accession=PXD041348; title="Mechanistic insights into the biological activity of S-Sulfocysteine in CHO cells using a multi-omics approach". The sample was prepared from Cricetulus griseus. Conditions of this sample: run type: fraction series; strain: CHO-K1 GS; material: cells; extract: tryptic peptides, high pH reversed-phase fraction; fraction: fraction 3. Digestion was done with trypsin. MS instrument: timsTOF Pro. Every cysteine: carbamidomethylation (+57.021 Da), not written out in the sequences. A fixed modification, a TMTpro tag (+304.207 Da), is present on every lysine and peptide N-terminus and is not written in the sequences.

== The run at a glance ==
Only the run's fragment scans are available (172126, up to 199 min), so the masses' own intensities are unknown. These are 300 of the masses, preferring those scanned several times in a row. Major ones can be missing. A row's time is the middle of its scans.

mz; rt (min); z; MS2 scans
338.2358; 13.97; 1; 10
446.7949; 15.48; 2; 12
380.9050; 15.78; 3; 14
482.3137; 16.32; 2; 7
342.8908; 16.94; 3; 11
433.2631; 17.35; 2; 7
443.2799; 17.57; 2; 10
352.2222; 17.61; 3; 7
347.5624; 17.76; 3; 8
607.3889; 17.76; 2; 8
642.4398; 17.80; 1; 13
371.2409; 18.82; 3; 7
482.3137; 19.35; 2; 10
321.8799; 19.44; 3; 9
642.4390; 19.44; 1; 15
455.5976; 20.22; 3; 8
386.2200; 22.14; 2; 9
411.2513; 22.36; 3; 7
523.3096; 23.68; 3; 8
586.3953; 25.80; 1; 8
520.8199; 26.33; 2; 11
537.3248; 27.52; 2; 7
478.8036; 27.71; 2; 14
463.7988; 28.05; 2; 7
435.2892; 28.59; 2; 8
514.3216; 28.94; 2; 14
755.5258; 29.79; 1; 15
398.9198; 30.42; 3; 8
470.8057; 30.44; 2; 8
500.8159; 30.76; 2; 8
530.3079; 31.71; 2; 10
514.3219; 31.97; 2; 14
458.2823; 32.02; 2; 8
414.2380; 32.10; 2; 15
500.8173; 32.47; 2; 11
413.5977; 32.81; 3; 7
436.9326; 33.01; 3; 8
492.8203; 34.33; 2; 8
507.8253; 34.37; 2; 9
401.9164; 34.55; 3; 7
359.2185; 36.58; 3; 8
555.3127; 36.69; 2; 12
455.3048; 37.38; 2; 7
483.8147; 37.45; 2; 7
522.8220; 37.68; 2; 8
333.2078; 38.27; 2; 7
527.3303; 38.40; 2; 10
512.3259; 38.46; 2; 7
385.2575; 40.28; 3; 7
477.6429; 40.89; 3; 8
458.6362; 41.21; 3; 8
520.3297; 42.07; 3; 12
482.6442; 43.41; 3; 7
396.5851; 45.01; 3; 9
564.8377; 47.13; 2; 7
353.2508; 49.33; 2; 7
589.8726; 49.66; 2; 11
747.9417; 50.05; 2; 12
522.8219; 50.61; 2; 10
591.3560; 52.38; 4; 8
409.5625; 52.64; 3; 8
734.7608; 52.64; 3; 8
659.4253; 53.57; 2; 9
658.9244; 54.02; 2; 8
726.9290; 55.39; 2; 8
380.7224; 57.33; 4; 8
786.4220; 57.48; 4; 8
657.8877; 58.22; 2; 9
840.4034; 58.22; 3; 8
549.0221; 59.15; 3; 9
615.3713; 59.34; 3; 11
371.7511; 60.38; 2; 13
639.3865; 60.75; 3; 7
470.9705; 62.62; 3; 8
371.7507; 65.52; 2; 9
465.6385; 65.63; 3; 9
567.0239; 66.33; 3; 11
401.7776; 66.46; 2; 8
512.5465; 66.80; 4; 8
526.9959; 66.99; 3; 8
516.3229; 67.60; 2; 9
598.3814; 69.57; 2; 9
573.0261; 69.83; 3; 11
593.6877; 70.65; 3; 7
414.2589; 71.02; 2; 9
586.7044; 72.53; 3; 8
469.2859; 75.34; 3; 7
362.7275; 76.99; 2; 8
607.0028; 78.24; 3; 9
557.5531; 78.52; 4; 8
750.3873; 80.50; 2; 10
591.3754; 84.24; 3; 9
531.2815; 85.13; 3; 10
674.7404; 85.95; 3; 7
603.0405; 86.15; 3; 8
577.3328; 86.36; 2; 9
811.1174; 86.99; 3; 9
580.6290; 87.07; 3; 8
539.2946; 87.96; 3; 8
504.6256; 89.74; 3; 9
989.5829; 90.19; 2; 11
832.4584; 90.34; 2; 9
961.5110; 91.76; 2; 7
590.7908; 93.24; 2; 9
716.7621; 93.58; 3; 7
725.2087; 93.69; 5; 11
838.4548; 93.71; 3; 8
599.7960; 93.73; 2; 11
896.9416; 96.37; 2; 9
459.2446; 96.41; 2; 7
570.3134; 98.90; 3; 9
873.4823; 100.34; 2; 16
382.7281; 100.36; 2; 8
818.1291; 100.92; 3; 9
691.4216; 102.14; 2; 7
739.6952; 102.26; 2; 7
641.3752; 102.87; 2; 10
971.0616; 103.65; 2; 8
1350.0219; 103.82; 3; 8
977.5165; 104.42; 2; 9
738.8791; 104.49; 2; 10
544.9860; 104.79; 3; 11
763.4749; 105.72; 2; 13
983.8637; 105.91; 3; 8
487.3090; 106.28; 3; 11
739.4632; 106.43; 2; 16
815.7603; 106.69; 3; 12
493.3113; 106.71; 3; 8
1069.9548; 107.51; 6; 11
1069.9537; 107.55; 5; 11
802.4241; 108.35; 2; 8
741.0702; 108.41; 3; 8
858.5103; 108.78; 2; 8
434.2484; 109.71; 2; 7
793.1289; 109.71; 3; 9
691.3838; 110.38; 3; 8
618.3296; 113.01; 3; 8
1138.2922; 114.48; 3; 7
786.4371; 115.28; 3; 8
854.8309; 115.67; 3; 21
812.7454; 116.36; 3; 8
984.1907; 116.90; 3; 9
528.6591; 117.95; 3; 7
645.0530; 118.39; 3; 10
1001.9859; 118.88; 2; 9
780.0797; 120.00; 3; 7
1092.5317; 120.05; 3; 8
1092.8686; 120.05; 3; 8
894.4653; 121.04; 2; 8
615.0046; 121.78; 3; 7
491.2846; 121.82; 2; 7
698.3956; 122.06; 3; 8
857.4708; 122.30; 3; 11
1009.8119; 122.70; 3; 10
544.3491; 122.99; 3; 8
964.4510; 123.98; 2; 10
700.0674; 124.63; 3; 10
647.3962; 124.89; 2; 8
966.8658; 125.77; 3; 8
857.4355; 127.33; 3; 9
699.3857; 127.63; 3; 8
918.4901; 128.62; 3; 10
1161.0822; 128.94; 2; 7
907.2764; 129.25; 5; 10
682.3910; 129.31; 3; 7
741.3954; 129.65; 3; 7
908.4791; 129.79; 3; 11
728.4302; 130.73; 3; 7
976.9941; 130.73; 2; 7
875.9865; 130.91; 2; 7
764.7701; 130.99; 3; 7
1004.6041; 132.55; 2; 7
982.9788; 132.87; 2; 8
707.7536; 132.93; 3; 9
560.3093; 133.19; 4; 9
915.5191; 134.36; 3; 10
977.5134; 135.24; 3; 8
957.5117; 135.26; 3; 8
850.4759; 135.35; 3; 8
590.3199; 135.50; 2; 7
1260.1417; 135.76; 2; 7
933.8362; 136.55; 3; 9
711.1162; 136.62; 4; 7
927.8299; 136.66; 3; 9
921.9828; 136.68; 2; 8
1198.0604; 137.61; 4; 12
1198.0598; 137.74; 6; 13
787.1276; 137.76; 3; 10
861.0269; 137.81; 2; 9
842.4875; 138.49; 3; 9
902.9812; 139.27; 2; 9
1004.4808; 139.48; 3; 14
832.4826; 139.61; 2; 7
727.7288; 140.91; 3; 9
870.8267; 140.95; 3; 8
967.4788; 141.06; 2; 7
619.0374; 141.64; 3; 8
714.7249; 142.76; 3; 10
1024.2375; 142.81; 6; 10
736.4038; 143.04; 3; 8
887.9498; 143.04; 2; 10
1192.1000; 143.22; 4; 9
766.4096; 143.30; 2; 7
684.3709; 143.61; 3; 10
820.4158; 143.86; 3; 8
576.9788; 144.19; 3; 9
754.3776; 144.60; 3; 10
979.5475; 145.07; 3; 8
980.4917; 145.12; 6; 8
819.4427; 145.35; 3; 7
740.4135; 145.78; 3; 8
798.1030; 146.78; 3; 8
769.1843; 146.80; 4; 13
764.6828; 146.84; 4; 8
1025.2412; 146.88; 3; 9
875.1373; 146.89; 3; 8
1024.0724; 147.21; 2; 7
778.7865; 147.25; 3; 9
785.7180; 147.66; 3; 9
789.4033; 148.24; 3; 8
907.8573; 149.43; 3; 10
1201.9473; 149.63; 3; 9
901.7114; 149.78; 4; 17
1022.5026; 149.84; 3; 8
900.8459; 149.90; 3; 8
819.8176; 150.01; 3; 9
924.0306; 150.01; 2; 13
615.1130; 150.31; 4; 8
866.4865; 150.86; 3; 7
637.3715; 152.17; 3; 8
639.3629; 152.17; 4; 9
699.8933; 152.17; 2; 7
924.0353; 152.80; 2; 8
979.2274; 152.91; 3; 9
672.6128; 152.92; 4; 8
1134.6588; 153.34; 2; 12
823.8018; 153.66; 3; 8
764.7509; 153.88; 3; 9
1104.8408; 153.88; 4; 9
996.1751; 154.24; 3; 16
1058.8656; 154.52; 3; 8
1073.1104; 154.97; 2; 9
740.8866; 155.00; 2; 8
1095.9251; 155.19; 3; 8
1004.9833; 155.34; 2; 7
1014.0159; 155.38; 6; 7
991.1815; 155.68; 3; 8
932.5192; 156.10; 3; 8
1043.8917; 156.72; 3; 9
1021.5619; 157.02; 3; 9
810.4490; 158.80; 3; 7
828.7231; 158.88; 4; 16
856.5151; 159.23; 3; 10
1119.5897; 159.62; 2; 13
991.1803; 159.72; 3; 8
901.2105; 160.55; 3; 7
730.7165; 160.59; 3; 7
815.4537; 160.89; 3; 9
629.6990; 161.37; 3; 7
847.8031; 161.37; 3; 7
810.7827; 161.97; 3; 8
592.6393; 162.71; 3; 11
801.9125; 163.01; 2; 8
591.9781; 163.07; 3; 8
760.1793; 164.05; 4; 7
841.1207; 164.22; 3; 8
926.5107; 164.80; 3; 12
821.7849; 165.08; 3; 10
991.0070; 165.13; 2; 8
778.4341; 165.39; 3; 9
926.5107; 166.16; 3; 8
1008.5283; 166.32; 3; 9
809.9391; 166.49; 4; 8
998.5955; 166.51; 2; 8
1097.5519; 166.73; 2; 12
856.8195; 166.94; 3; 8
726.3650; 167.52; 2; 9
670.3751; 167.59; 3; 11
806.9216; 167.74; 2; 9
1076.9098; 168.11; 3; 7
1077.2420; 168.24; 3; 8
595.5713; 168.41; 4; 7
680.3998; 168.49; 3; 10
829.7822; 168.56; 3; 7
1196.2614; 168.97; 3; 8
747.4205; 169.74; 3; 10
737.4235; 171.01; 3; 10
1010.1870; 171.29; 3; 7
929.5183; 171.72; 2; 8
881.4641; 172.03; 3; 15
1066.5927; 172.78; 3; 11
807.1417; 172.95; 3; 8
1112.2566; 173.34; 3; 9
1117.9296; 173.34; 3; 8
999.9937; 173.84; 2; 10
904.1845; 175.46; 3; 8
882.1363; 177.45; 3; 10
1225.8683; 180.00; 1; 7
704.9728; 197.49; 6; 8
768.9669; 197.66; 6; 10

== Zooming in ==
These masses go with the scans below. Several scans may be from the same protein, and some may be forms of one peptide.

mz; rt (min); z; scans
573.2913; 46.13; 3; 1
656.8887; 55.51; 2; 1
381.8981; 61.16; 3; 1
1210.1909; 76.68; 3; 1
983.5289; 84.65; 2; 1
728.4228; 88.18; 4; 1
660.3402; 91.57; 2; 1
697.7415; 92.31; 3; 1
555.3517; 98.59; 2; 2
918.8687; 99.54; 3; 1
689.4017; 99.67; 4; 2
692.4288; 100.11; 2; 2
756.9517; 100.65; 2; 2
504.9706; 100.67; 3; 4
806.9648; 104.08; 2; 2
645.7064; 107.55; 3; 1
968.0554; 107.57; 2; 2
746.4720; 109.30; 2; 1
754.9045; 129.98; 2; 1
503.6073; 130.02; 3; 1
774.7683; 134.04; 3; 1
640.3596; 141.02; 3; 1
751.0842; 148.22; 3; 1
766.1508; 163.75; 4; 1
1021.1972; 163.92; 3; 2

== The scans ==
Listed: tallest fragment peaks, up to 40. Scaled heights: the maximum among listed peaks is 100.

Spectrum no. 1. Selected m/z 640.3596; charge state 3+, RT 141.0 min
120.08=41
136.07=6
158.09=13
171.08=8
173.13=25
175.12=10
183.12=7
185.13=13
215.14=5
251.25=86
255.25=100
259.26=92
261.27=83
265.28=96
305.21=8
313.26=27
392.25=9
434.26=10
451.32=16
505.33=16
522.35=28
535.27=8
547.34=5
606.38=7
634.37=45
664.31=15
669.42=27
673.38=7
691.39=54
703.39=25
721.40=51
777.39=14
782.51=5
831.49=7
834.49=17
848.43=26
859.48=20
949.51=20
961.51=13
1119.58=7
Leading candidate: ELSGPAVLAIELCSR
Estimated confidence: 99%
Fragment assignments: {"305.21": "intact tag", "434.26": "b1", "535.27": "y4", "547.34": "b2", "606.38": "a3", "634.37": "b3", "664.31": "y5", "673.38": "b4-H2O", "691.39": "b4", "777.39": "y6", "831.49": "a6", "848.43": "y7", "859.48": "b6", "961.51": "y8"}
Probably co-isolated: SLESLDTSLFAK/3 at m/z 640.37, with y1 451.32, b2 505.33, y2 522.35, y3 669.42, b4 721.40, y4 782.51, b5 834.49, b6 949.51

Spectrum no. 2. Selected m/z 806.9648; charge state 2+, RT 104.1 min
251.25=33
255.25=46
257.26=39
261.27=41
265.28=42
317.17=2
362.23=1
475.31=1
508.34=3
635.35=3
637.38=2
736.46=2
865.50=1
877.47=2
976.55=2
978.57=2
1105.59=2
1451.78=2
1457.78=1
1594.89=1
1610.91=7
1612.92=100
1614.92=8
Leading candidate: GLCLEVEGK
Estimated confidence: 90%
Fragment assignments: {"362.23": "b1", "475.31": "b2", "508.34": "y2", "635.35": "b3", "637.38": "y3", "736.46": "y4", "865.50": "y5", "877.47": "b5", "976.55": "b6", "978.57": "y6", "1105.59": "b7", "1612.92": "prec"}

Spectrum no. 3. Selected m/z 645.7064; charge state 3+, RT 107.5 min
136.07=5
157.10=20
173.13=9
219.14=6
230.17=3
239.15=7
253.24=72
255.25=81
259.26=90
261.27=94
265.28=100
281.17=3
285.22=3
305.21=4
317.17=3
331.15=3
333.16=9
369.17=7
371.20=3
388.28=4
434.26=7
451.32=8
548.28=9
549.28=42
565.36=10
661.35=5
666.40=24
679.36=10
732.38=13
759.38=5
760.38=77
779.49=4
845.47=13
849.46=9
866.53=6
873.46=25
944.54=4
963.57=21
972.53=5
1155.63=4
Leading candidate: EDPNLVPSITNK
Estimated confidence: 99%
Fragment assignments: {"305.21": "intact tag", "434.26": "b1", "451.32": "y1", "549.28": "b2", "565.36": "y2", "666.40": "y3", "732.38": "a4", "760.38": "b4", "779.49": "y4", "845.47": "a5", "866.53": "y5", "873.46": "b5", "963.57": "y6", "972.53": "b6"}

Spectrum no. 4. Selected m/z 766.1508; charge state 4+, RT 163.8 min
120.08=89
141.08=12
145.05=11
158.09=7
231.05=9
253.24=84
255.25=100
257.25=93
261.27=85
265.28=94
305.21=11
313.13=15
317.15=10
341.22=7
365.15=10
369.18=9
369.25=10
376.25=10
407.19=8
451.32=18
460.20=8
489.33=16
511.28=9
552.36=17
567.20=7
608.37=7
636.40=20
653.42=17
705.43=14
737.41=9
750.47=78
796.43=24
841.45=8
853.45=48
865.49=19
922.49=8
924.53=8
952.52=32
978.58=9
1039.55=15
Leading candidate: ALFCGVSCALDSDGNLVLDPTTK
Estimated confidence: 99%
Fragment assignments: {"120.08": "imm F", "305.21": "intact tag", "376.25": "b1", "451.32": "y1", "489.33": "b2", "552.36": "y2", "636.40": "b3", "653.42": "y3", "750.47": "y4", "796.43": "b4", "853.45": "b5", "865.49": "y5", "924.53": "a6", "952.52": "b6", "978.58": "y6", "1039.55": "b7"}

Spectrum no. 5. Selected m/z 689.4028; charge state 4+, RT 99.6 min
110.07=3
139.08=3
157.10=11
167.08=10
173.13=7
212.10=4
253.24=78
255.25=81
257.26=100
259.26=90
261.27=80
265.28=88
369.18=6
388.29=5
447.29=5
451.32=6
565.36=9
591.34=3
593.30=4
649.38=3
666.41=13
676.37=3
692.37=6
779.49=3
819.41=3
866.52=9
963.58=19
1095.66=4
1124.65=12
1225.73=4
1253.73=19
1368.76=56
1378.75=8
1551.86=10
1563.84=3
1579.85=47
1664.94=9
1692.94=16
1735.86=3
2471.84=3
Compared with scan 3, the neutral mass is about 819.48 Da heavier. The peaks in common include scan 3's y1, y2, y3, y4, y5 and y6. Moved by the same mass: that scan's b1 to 1253.73 (b7 here), b2 to 1368.76 (b8 here), b4 to 1579.85 (b10 here), b5 to 1692.94 (b11 here).
Leading candidate: AASGTKEDPNLVPSITNK
Estimated confidence: 99%
Fragment assignments: {"447.29": "b2", "451.32": "y1", "565.36": "y2", "591.34": "b4", "649.38": "y3-NH3", "666.41": "y3", "676.37": "b8-NH3 2+", "779.49": "y4", "866.52": "y5", "963.58": "y6", "1225.73": "a7", "1253.73": "b7", "1368.76": "b8", "1551.86": "a10", "1579.85": "b10", "1664.94": "a11", "1692.94": "b11"}

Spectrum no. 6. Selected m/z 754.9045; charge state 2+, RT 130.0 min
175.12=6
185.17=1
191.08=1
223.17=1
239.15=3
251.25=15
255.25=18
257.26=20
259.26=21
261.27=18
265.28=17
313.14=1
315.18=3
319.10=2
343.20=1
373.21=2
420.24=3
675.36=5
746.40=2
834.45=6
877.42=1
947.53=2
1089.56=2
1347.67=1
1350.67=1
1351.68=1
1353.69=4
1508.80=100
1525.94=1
Leading candidate: DVISDLLCNR
Estimated confidence: 90%
Fragment assignments: {"175.12": "y1", "420.24": "b1", "675.36": "y5", "746.40": "prec-NH3 2+", "834.45": "b5", "877.42": "y7", "947.53": "b6", "1089.56": "y9", "1508.80": "prec"}

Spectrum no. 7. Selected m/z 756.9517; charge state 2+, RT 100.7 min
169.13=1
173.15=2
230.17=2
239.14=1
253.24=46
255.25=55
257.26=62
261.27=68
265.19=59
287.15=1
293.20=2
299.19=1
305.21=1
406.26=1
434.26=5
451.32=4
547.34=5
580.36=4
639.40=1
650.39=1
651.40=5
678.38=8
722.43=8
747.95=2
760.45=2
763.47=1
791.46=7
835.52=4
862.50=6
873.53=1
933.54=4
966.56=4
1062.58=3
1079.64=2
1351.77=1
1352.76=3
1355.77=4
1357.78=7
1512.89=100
Leading candidate: EIMIAAEK
Estimated confidence: 90%
Fragment assignments: {"305.21": "intact tag", "406.26": "a1", "434.26": "b1", "451.32": "y1", "547.34": "b2", "580.36": "y2", "650.39": "a3", "651.40": "y3", "678.38": "b3", "722.43": "y4", "747.95": "prec-H2O 2+", "763.47": "a4", "791.46": "b4", "835.52": "y5", "862.50": "b5", "933.54": "b6", "966.56": "y6", "1062.58": "b7", "1079.64": "y7", "1512.89": "prec"}

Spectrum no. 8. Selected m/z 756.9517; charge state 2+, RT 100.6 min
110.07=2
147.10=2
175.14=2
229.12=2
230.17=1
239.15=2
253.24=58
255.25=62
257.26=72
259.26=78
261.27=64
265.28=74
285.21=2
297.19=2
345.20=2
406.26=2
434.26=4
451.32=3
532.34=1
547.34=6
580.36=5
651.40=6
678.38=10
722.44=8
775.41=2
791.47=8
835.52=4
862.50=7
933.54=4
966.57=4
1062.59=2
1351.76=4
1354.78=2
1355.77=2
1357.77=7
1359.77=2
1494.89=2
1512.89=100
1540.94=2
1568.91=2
Same precursor as scan 7 and at about the same time. Shared peaks include scan 7's b6, b7, y1, y2, y3, y4, y5 and y6.
Leading candidate: EIMIAAEK
Estimated confidence: 90%
Fragment assignments: {"406.26": "a1", "434.26": "b1", "451.32": "y1", "547.34": "b2", "580.36": "y2", "651.40": "y3", "678.38": "b3", "722.44": "y4", "791.47": "b4", "835.52": "y5", "862.50": "b5", "933.54": "b6", "966.57": "y6", "1062.59": "b7", "1512.89": "prec"}

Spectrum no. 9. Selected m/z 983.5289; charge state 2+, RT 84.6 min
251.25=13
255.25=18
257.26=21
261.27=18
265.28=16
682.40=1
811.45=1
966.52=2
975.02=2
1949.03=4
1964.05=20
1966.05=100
Leading candidate: YTLENGYNANAK
Estimated confidence: 60%
Next best: anything else (40%)
Fragment assignments: {"682.40": "b3", "811.45": "b4", "975.02": "prec-NH3 2+", "1966.05": "prec"}

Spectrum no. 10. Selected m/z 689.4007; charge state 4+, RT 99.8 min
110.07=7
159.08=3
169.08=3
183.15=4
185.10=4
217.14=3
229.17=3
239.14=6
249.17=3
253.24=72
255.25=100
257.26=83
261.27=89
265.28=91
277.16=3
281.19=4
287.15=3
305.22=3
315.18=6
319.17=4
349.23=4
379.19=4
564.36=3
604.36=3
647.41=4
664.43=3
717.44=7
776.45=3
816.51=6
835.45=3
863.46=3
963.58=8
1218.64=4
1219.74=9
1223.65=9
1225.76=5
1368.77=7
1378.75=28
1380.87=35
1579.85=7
The same precursor as scan 5 and at about the same time. Shared peaks include scan 5's b8, b10 and y6.
Leading candidate: AASGTKEDPNLVPSITNK
Estimated confidence: 60%
Next best: anything else (40%)
Fragment assignments: {"963.58": "y6", "1368.77": "b8", "1579.85": "b10"}

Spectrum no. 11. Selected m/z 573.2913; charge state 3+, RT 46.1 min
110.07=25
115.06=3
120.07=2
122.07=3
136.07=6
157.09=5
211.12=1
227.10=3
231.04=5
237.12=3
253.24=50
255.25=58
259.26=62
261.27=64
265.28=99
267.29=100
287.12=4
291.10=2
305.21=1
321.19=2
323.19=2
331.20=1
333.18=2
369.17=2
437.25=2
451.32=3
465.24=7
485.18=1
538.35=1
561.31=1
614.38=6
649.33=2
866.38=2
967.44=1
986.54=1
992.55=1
Leading candidate: CPSCGTHYK
Estimated confidence: 90%
Fragment assignments: {"110.07": "imm H", "136.07": "imm Y", "305.21": "intact tag", "437.25": "a1", "451.32": "y1", "465.24": "b1", "614.38": "y2", "649.33": "b3", "866.38": "b5"}

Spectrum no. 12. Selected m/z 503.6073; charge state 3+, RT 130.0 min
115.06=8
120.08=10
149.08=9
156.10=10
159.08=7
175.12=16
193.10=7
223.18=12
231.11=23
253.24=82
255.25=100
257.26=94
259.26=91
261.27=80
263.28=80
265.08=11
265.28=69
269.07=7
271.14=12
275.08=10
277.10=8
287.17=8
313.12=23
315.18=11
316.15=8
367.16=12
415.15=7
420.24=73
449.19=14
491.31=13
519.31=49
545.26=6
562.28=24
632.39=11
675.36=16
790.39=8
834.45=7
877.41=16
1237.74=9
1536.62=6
The same neutral mass as scan 6, at another charge and at about the same time. Shared peaks include scan 6's b1, b5, y5 and y7.
Leading candidate: DVISDLLCNR
Estimated confidence: 99%
Fragment assignments: {"316.15": "internal-ISD", "420.24": "b1", "449.19": "y3", "491.31": "a2", "519.31": "b2", "562.28": "y4", "632.39": "b3", "675.36": "y5", "790.39": "y6", "834.45": "b5", "877.41": "y7"}

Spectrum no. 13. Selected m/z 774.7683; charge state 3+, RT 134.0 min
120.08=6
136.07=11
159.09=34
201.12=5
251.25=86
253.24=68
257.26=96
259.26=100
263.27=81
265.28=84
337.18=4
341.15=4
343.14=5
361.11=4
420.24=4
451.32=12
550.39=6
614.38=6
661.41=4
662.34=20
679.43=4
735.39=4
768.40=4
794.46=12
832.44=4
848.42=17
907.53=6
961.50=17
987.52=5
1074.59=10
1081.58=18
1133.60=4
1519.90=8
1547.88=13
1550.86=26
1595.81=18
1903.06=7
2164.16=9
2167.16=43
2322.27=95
Leading candidate: DIISRDELFSDIYK
Estimated confidence: 90%
Fragment assignments: {"120.08": "imm F", "136.07": "imm Y", "420.24": "b1", "451.32": "y1", "614.38": "y2", "1133.60": "b7", "1595.81": "b11", "2322.27": "prec"}
Probably co-isolated: DQNWLLQSQLDEVK/3 at m/z 775.43, with y3 679.43, y4 794.46, y5 907.53, b5 961.50

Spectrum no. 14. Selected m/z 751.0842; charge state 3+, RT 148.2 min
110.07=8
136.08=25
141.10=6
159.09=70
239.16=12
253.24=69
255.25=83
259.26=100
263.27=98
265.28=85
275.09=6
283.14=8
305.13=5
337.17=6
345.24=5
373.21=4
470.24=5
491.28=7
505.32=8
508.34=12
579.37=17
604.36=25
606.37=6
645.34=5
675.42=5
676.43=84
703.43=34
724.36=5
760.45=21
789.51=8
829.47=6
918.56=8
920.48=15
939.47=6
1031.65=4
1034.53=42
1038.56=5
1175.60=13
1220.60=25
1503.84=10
Leading candidate: ADIVGCNWLELPAGK
Estimated confidence: 99%
Fragment assignments: {"159.09": "imm W", "491.28": "b2", "508.34": "y2", "579.37": "y3", "604.36": "b3", "676.43": "y4", "703.43": "b4", "760.45": "b5", "789.51": "y5", "918.56": "y6", "920.48": "b6", "1031.65": "y7", "1034.53": "b7", "1220.60": "b8"}

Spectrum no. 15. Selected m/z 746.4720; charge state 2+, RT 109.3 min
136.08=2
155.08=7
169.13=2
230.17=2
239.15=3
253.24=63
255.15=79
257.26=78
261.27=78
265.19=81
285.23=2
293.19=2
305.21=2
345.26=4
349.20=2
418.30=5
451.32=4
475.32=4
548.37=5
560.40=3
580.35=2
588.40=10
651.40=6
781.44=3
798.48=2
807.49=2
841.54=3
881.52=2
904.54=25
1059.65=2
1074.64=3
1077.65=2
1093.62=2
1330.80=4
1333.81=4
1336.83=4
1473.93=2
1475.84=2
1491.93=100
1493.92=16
Leading candidate: IGLPGVAEK
Estimated confidence: 90%
Fragment assignments: {"305.21": "intact tag", "418.30": "b1", "451.32": "y1", "475.32": "b2", "560.40": "a3", "580.35": "y2", "588.40": "b3", "651.40": "y3", "807.49": "y5", "841.54": "b6", "904.54": "y6", "1074.64": "y8", "1491.93": "prec"}

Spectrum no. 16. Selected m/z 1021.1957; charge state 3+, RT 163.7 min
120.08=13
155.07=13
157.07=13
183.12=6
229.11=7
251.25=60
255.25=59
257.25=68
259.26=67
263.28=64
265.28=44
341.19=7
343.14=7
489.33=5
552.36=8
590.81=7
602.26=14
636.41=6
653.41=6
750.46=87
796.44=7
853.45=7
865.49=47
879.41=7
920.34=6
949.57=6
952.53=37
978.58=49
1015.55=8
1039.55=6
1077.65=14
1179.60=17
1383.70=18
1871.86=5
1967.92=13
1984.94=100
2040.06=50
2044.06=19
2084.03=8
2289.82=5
The same neutral mass as scan 4, at another charge and at about the same time. The peaks in common include that scan's b5, b6, b7, y2, y3, y4, y5 and y6.
Leading candidate: ALFCGVSCALDSDGNLVLDPTTK
Estimated confidence: 99%
Fragment assignments: {"120.08": "imm F", "489.33": "b2", "552.36": "y2", "636.41": "b3", "653.41": "y3", "750.46": "y4", "796.44": "b4", "853.45": "b5", "865.49": "y5", "952.53": "b6", "978.58": "y6", "1039.55": "b7", "1077.65": "y7", "1383.70": "b10", "1871.86": "b15", "1967.92": "b16-NH3", "1984.94": "b16", "2084.03": "b17"}

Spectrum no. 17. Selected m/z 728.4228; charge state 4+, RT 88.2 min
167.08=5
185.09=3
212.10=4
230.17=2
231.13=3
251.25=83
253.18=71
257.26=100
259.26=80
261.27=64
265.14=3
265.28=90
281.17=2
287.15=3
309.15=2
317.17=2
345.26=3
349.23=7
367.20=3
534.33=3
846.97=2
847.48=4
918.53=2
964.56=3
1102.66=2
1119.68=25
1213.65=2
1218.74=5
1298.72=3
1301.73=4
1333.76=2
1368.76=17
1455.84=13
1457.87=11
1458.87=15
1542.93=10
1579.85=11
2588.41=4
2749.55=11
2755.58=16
Relative to scan 5, the neutral mass is about 156.08 Da heavier. The peaks in common include scan 5's b8 and b10. Shifted by that mass: scan 5's y6 to 1119.68 (y7 here).
Leading candidate: AASGTKEDPNLVPSITNKR
Estimated confidence: 90%
Fragment assignments: {"534.33": "b3", "846.97": "b11 2+", "847.48": "b11 2+ 13C", "1102.66": "y7-NH3", "1119.68": "y7", "1218.74": "y8", "1368.76": "b8", "1455.84": "prec 2+", "1542.93": "y11", "1579.85": "b10"}

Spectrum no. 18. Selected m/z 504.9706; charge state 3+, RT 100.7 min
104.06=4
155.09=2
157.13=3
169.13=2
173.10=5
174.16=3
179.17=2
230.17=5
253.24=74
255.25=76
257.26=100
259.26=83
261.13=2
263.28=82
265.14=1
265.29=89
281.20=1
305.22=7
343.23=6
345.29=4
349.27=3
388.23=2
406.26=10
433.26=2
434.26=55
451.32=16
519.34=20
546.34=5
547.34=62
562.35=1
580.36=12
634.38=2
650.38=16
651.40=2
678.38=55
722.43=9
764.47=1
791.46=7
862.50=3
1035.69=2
The same neutral mass as scan 7, at another charge and at about the same time. Shared peaks include scan 7's b2, b3, b4, b5, y1, y2, y3 and y4.
Leading candidate: EIMIAAEK
Estimated confidence: 99%
Fragment assignments: {"305.22": "intact tag", "406.26": "a1", "434.26": "b1", "451.32": "y1", "519.34": "a2", "547.34": "b2", "562.35": "y2-H2O", "580.36": "y2", "650.38": "a3", "651.40": "y3", "678.38": "b3", "722.43": "y4", "791.46": "b4", "862.50": "b5"}

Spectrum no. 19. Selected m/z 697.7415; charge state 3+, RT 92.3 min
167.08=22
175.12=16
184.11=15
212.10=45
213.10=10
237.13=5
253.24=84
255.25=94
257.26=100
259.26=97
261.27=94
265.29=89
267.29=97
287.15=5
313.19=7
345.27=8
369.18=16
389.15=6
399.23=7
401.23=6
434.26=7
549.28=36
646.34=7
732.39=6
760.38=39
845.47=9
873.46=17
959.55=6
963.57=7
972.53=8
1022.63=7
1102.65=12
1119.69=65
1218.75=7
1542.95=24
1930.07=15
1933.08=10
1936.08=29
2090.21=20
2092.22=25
Relative to scan 3, the neutral mass is about 156.11 Da heavier. Shared peaks include scan 3's b1, b2, b4, b5 and b6. Moved by the same mass: scan 3's y5 to 1022.63 (y6 here), y6 to 1119.69 (y7 here).
Leading candidate: EDPNLVPSITNKR
Estimated confidence: 99%
Fragment assignments: {"175.12": "y1", "399.23": "internal-PSIT", "434.26": "b1", "549.28": "b2", "646.34": "b3", "732.39": "a4", "760.38": "b4", "845.47": "a5", "873.46": "b5", "972.53": "b6", "1022.63": "y6", "1102.65": "y7-NH3", "1119.69": "y7", "1218.75": "y8", "1542.95": "y11"}

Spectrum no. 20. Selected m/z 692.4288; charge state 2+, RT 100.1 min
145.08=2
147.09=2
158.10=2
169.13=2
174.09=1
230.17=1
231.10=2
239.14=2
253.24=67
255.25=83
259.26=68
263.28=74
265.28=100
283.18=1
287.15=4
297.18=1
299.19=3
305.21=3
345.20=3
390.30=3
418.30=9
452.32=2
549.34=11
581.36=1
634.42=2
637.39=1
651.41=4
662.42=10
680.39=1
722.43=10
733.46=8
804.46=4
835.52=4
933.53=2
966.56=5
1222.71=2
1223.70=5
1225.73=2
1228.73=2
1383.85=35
Compared with scan 7, the neutral mass is about 129.05 Da lighter. Shared peaks include that scan's y3, y4, y5 and y6. Moved by the same mass: scan 7's b2 to 418.30 (b1 here), b3 to 549.34 (b2 here), b4 to 662.42 (b3 here), b5 to 733.46 (b4 here), b7 to 933.53 (b6 here).
Leading candidate: IMIAAEK
Estimated confidence: 65%
Next best: anything else (35%)
Fragment assignments: {"305.21": "intact tag", "390.30": "a1", "418.30": "b1", "549.34": "b2", "634.42": "a3", "651.41": "y3", "662.42": "b3", "722.43": "y4", "733.46": "b4", "835.52": "y5", "933.53": "b6", "966.56": "y6", "1383.85": "prec"}

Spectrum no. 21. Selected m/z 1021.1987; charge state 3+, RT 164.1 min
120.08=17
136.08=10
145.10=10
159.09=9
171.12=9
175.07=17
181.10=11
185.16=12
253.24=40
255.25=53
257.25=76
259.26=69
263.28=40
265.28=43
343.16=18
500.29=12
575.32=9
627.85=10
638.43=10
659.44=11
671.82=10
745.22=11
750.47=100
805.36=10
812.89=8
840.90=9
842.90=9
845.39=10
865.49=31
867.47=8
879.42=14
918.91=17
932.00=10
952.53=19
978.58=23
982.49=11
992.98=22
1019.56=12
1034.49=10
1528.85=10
Same neutral mass as scan 4, in a different charge state and at about the same time. Recurring here: that scan's b6, y4, y5 and y6.
Leading candidate: ALFCGVSCALDSDGNLVLDPTTK
Estimated confidence: 60%
Next best: anything else (40%)
Fragment assignments: {"120.08": "imm F", "750.47": "y4", "865.49": "y5", "932.00": "y15 2+", "952.53": "b6", "978.58": "y6"}

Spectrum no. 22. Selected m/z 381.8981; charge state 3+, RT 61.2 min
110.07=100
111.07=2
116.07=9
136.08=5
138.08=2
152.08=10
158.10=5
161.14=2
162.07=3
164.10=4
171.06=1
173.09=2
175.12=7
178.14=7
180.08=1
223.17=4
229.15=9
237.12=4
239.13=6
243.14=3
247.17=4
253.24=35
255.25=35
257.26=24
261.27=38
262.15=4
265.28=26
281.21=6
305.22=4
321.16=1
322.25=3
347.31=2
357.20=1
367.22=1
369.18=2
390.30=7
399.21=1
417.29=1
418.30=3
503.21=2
Leading candidate: IVDLHSR
Estimated confidence: 90%
Fragment assignments: {"110.07": "imm H", "262.15": "y2", "390.30": "a1", "399.21": "y3", "418.30": "b1"}

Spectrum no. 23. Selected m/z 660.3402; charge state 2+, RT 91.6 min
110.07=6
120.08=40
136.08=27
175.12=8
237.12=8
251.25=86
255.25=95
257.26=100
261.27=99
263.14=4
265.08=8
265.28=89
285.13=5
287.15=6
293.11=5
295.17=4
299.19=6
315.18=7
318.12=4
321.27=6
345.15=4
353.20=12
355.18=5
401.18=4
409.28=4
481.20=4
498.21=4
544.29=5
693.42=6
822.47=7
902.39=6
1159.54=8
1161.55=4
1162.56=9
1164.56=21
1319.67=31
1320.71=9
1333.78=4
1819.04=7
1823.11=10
Leading candidate: LGFAEYCR
Estimated confidence: 90%
Fragment assignments: {"120.08": "imm F", "136.08": "imm Y", "175.12": "y1", "318.12": "y2-NH3", "498.21": "y3", "693.42": "b4", "822.47": "b5", "902.39": "y7", "1319.67": "prec"}

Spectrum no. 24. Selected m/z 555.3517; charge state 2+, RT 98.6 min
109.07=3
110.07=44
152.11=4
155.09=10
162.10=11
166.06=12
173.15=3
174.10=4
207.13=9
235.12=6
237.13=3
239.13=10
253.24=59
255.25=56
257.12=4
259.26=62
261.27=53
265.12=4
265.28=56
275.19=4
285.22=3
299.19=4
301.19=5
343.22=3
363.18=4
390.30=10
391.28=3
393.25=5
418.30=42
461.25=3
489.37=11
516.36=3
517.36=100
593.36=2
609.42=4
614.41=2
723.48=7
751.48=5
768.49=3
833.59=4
Leading candidate: LVPHQLV
Estimated confidence: 90%
Fragment assignments: {"110.07": "imm H", "390.30": "a1", "418.30": "b1", "489.37": "a2", "517.36": "b2", "614.41": "b3", "723.48": "a4", "751.48": "b4"}

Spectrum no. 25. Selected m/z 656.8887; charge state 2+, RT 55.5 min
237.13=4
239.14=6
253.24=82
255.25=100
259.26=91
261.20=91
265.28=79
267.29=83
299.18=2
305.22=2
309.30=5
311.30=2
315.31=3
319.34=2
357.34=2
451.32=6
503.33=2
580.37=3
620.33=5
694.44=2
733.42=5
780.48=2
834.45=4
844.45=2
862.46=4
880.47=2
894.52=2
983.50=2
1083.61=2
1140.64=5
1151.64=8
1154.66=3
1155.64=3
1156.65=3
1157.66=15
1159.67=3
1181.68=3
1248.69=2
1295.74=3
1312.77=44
Leading candidate: GGNLSEK
Estimated confidence: 90%
Fragment assignments: {"305.22": "intact tag", "451.32": "y1", "580.37": "y2", "733.42": "b5", "780.48": "y4", "844.45": "b6-H2O", "862.46": "b6", "894.52": "y5", "1312.77": "prec"}

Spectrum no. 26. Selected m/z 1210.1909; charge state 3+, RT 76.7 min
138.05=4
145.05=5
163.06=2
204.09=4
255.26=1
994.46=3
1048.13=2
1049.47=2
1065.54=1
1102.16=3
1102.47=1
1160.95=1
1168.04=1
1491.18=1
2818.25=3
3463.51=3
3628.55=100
Leading candidate: no confident match

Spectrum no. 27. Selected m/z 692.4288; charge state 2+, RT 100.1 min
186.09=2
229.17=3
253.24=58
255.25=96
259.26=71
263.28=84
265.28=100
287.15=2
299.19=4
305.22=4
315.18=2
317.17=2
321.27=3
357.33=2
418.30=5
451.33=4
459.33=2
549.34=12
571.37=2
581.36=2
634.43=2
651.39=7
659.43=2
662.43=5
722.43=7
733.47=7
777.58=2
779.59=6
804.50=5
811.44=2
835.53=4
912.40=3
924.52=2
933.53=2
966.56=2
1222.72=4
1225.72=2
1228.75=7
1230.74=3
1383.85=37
Relative to scan 7, the neutral mass is about 129.05 Da lighter. Shared peaks include that scan's y1, y3, y4, y5 and y6. Moved by the same mass: that scan's b2 to 418.30 (b1 here), b3 to 549.34 (b2 here), b4 to 662.43 (b3 here), b5 to 733.47 (b4 here), b6 to 804.50 (b5 here).
Leading candidate: IMIAAEK
Estimated confidence: 80%
Next best: anything else (20%)
Fragment assignments: {"305.22": "intact tag", "418.30": "b1", "451.33": "y1", "549.34": "b2", "634.43": "a3", "651.39": "y3", "662.43": "b3", "722.43": "y4", "733.47": "b4", "804.50": "b5", "835.53": "y5", "933.53": "b6", "966.56": "y6", "1383.85": "prec"}

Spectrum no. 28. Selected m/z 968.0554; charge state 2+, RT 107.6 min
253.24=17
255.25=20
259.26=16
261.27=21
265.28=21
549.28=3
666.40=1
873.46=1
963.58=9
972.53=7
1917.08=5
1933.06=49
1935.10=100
The same neutral mass as scan 3, at another charge and at about the same time. The peaks in common include scan 3's b2, b5, b6, y3 and y6.
Leading candidate: EDPNLVPSITNK
Estimated confidence: 90%
Fragment assignments: {"549.28": "b2", "666.40": "y3", "873.46": "b5", "963.58": "y6", "972.53": "b6", "1935.10": "prec"}

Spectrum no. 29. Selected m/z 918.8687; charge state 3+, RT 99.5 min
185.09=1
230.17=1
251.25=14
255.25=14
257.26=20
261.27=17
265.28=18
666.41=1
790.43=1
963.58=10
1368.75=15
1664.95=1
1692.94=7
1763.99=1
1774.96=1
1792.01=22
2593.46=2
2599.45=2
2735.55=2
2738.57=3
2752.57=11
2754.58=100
The same neutral mass as scan 5, in a different charge state and at about the same time. Shared peaks include scan 5's b8, b11, y3 and y6.
Leading candidate: AASGTKEDPNLVPSITNK
Estimated confidence: 90%
Fragment assignments: {"666.41": "y3", "790.43": "b10 2+", "963.58": "y6", "1368.75": "b8", "1692.94": "b11", "1792.01": "b12", "2754.58": "prec"}

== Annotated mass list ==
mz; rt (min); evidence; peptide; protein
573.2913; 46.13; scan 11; CPSCGTHYK; Cytochrome c oxidase subunit 5B, mitochondrial (G3H1Q7)
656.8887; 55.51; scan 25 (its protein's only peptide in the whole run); GGNLSEK; Kyphoscoliosis peptidase (G3HD27) (rests on one peptide)
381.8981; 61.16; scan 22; IVDLHSR; Mcm6
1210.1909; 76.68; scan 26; unknown; -
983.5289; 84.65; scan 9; YTLENGYNANAK (uncertain); Pold1, if the peptide is right
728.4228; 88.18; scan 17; AASGTKEDPNLVPSITNKR; Cytochrome c oxidase subunit 5B, mitochondrial (G3H1Q7)
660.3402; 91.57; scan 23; LGFAEYCR; Mcm6
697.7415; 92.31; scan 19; EDPNLVPSITNKR; Cytochrome c oxidase subunit 5B, mitochondrial (G3H1Q7)
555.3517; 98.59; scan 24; LVPHQLV; Cytochrome c oxidase subunit 5B, mitochondrial (G3H1Q7)
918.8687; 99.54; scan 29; AASGTKEDPNLVPSITNK; Cytochrome c oxidase subunit 5B, mitochondrial (G3H1Q7)
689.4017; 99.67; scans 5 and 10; AASGTKEDPNLVPSITNK; Cytochrome c oxidase subunit 5B, mitochondrial (G3H1Q7)
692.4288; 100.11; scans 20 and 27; IMIAAEK (uncertain); Cytochrome c oxidase subunit 5B, mitochondrial (G3H1Q7), if the peptide is right
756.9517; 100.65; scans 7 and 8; EIMIAAEK; Cytochrome c oxidase subunit 5B, mitochondrial (G3H1Q7)
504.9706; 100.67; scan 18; EIMIAAEK; Cytochrome c oxidase subunit 5B, mitochondrial (G3H1Q7)
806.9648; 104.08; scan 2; GLCLEVEGK; Tpt1
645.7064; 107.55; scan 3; EDPNLVPSITNK; Cytochrome c oxidase subunit 5B, mitochondrial (G3H1Q7)
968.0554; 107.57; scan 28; EDPNLVPSITNK; Cytochrome c oxidase subunit 5B, mitochondrial (G3H1Q7)
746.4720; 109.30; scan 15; IGLPGVAEK; Exosc5
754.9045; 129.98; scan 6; DVISDLLCNR; Pold1
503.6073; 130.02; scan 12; DVISDLLCNR; Pold1
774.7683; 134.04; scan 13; DIISRDELFSDIYK; Tpt1
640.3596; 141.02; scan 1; ELSGPAVLAIELCSR; Pold1
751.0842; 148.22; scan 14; ADIVGCNWLELPAGK; Pold1
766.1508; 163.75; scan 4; ALFCGVSCALDSDGNLVLDPTTK; Exosc5
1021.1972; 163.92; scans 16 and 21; ALFCGVSCALDSDGNLVLDPTTK; Exosc5

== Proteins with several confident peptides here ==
- Scans 1, 6, 12 and 14: 3 peptides of DNA polymerase (Pold1, A0A8C2LHP4). These scans cover residues 177-191, 254-268 and 862-871 of its 1103 residues. Scan 9 may belong here too.
- Scans 2 and 13: 2 peptides of Translationally-controlled tumor protein (Tpt1, A0A8C2MTK2). These scans cover residues 6-19 and 26-34 of its 176 residues.
- Scans 3, 5, 7, 8, 11, 17, 18, 19, 24, 28 and 29: 7 peptides of Cytochrome c oxidase subunit 5B, mitochondrial (LOC100768321, G3H1Q7). These scans cover residues 50-57, 69-87 and 113-128 of its 129 residues. Scans 10, 20 and 27 may belong here too.
- Scans 4, 15 and 16: 2 peptides of Exosome complex component RRP46 (Exosc5, A0A8C2MBR6). These scans cover residues 84-92 and 150-172 of its 235 residues. Scan 21 may belong here too.
- Scans 22 and 23: 2 peptides of DNA replication licensing factor MCM6 (Mcm6, A0A8C2MPK3). These scans cover residues 552-558 and 715-722 of its 821 residues.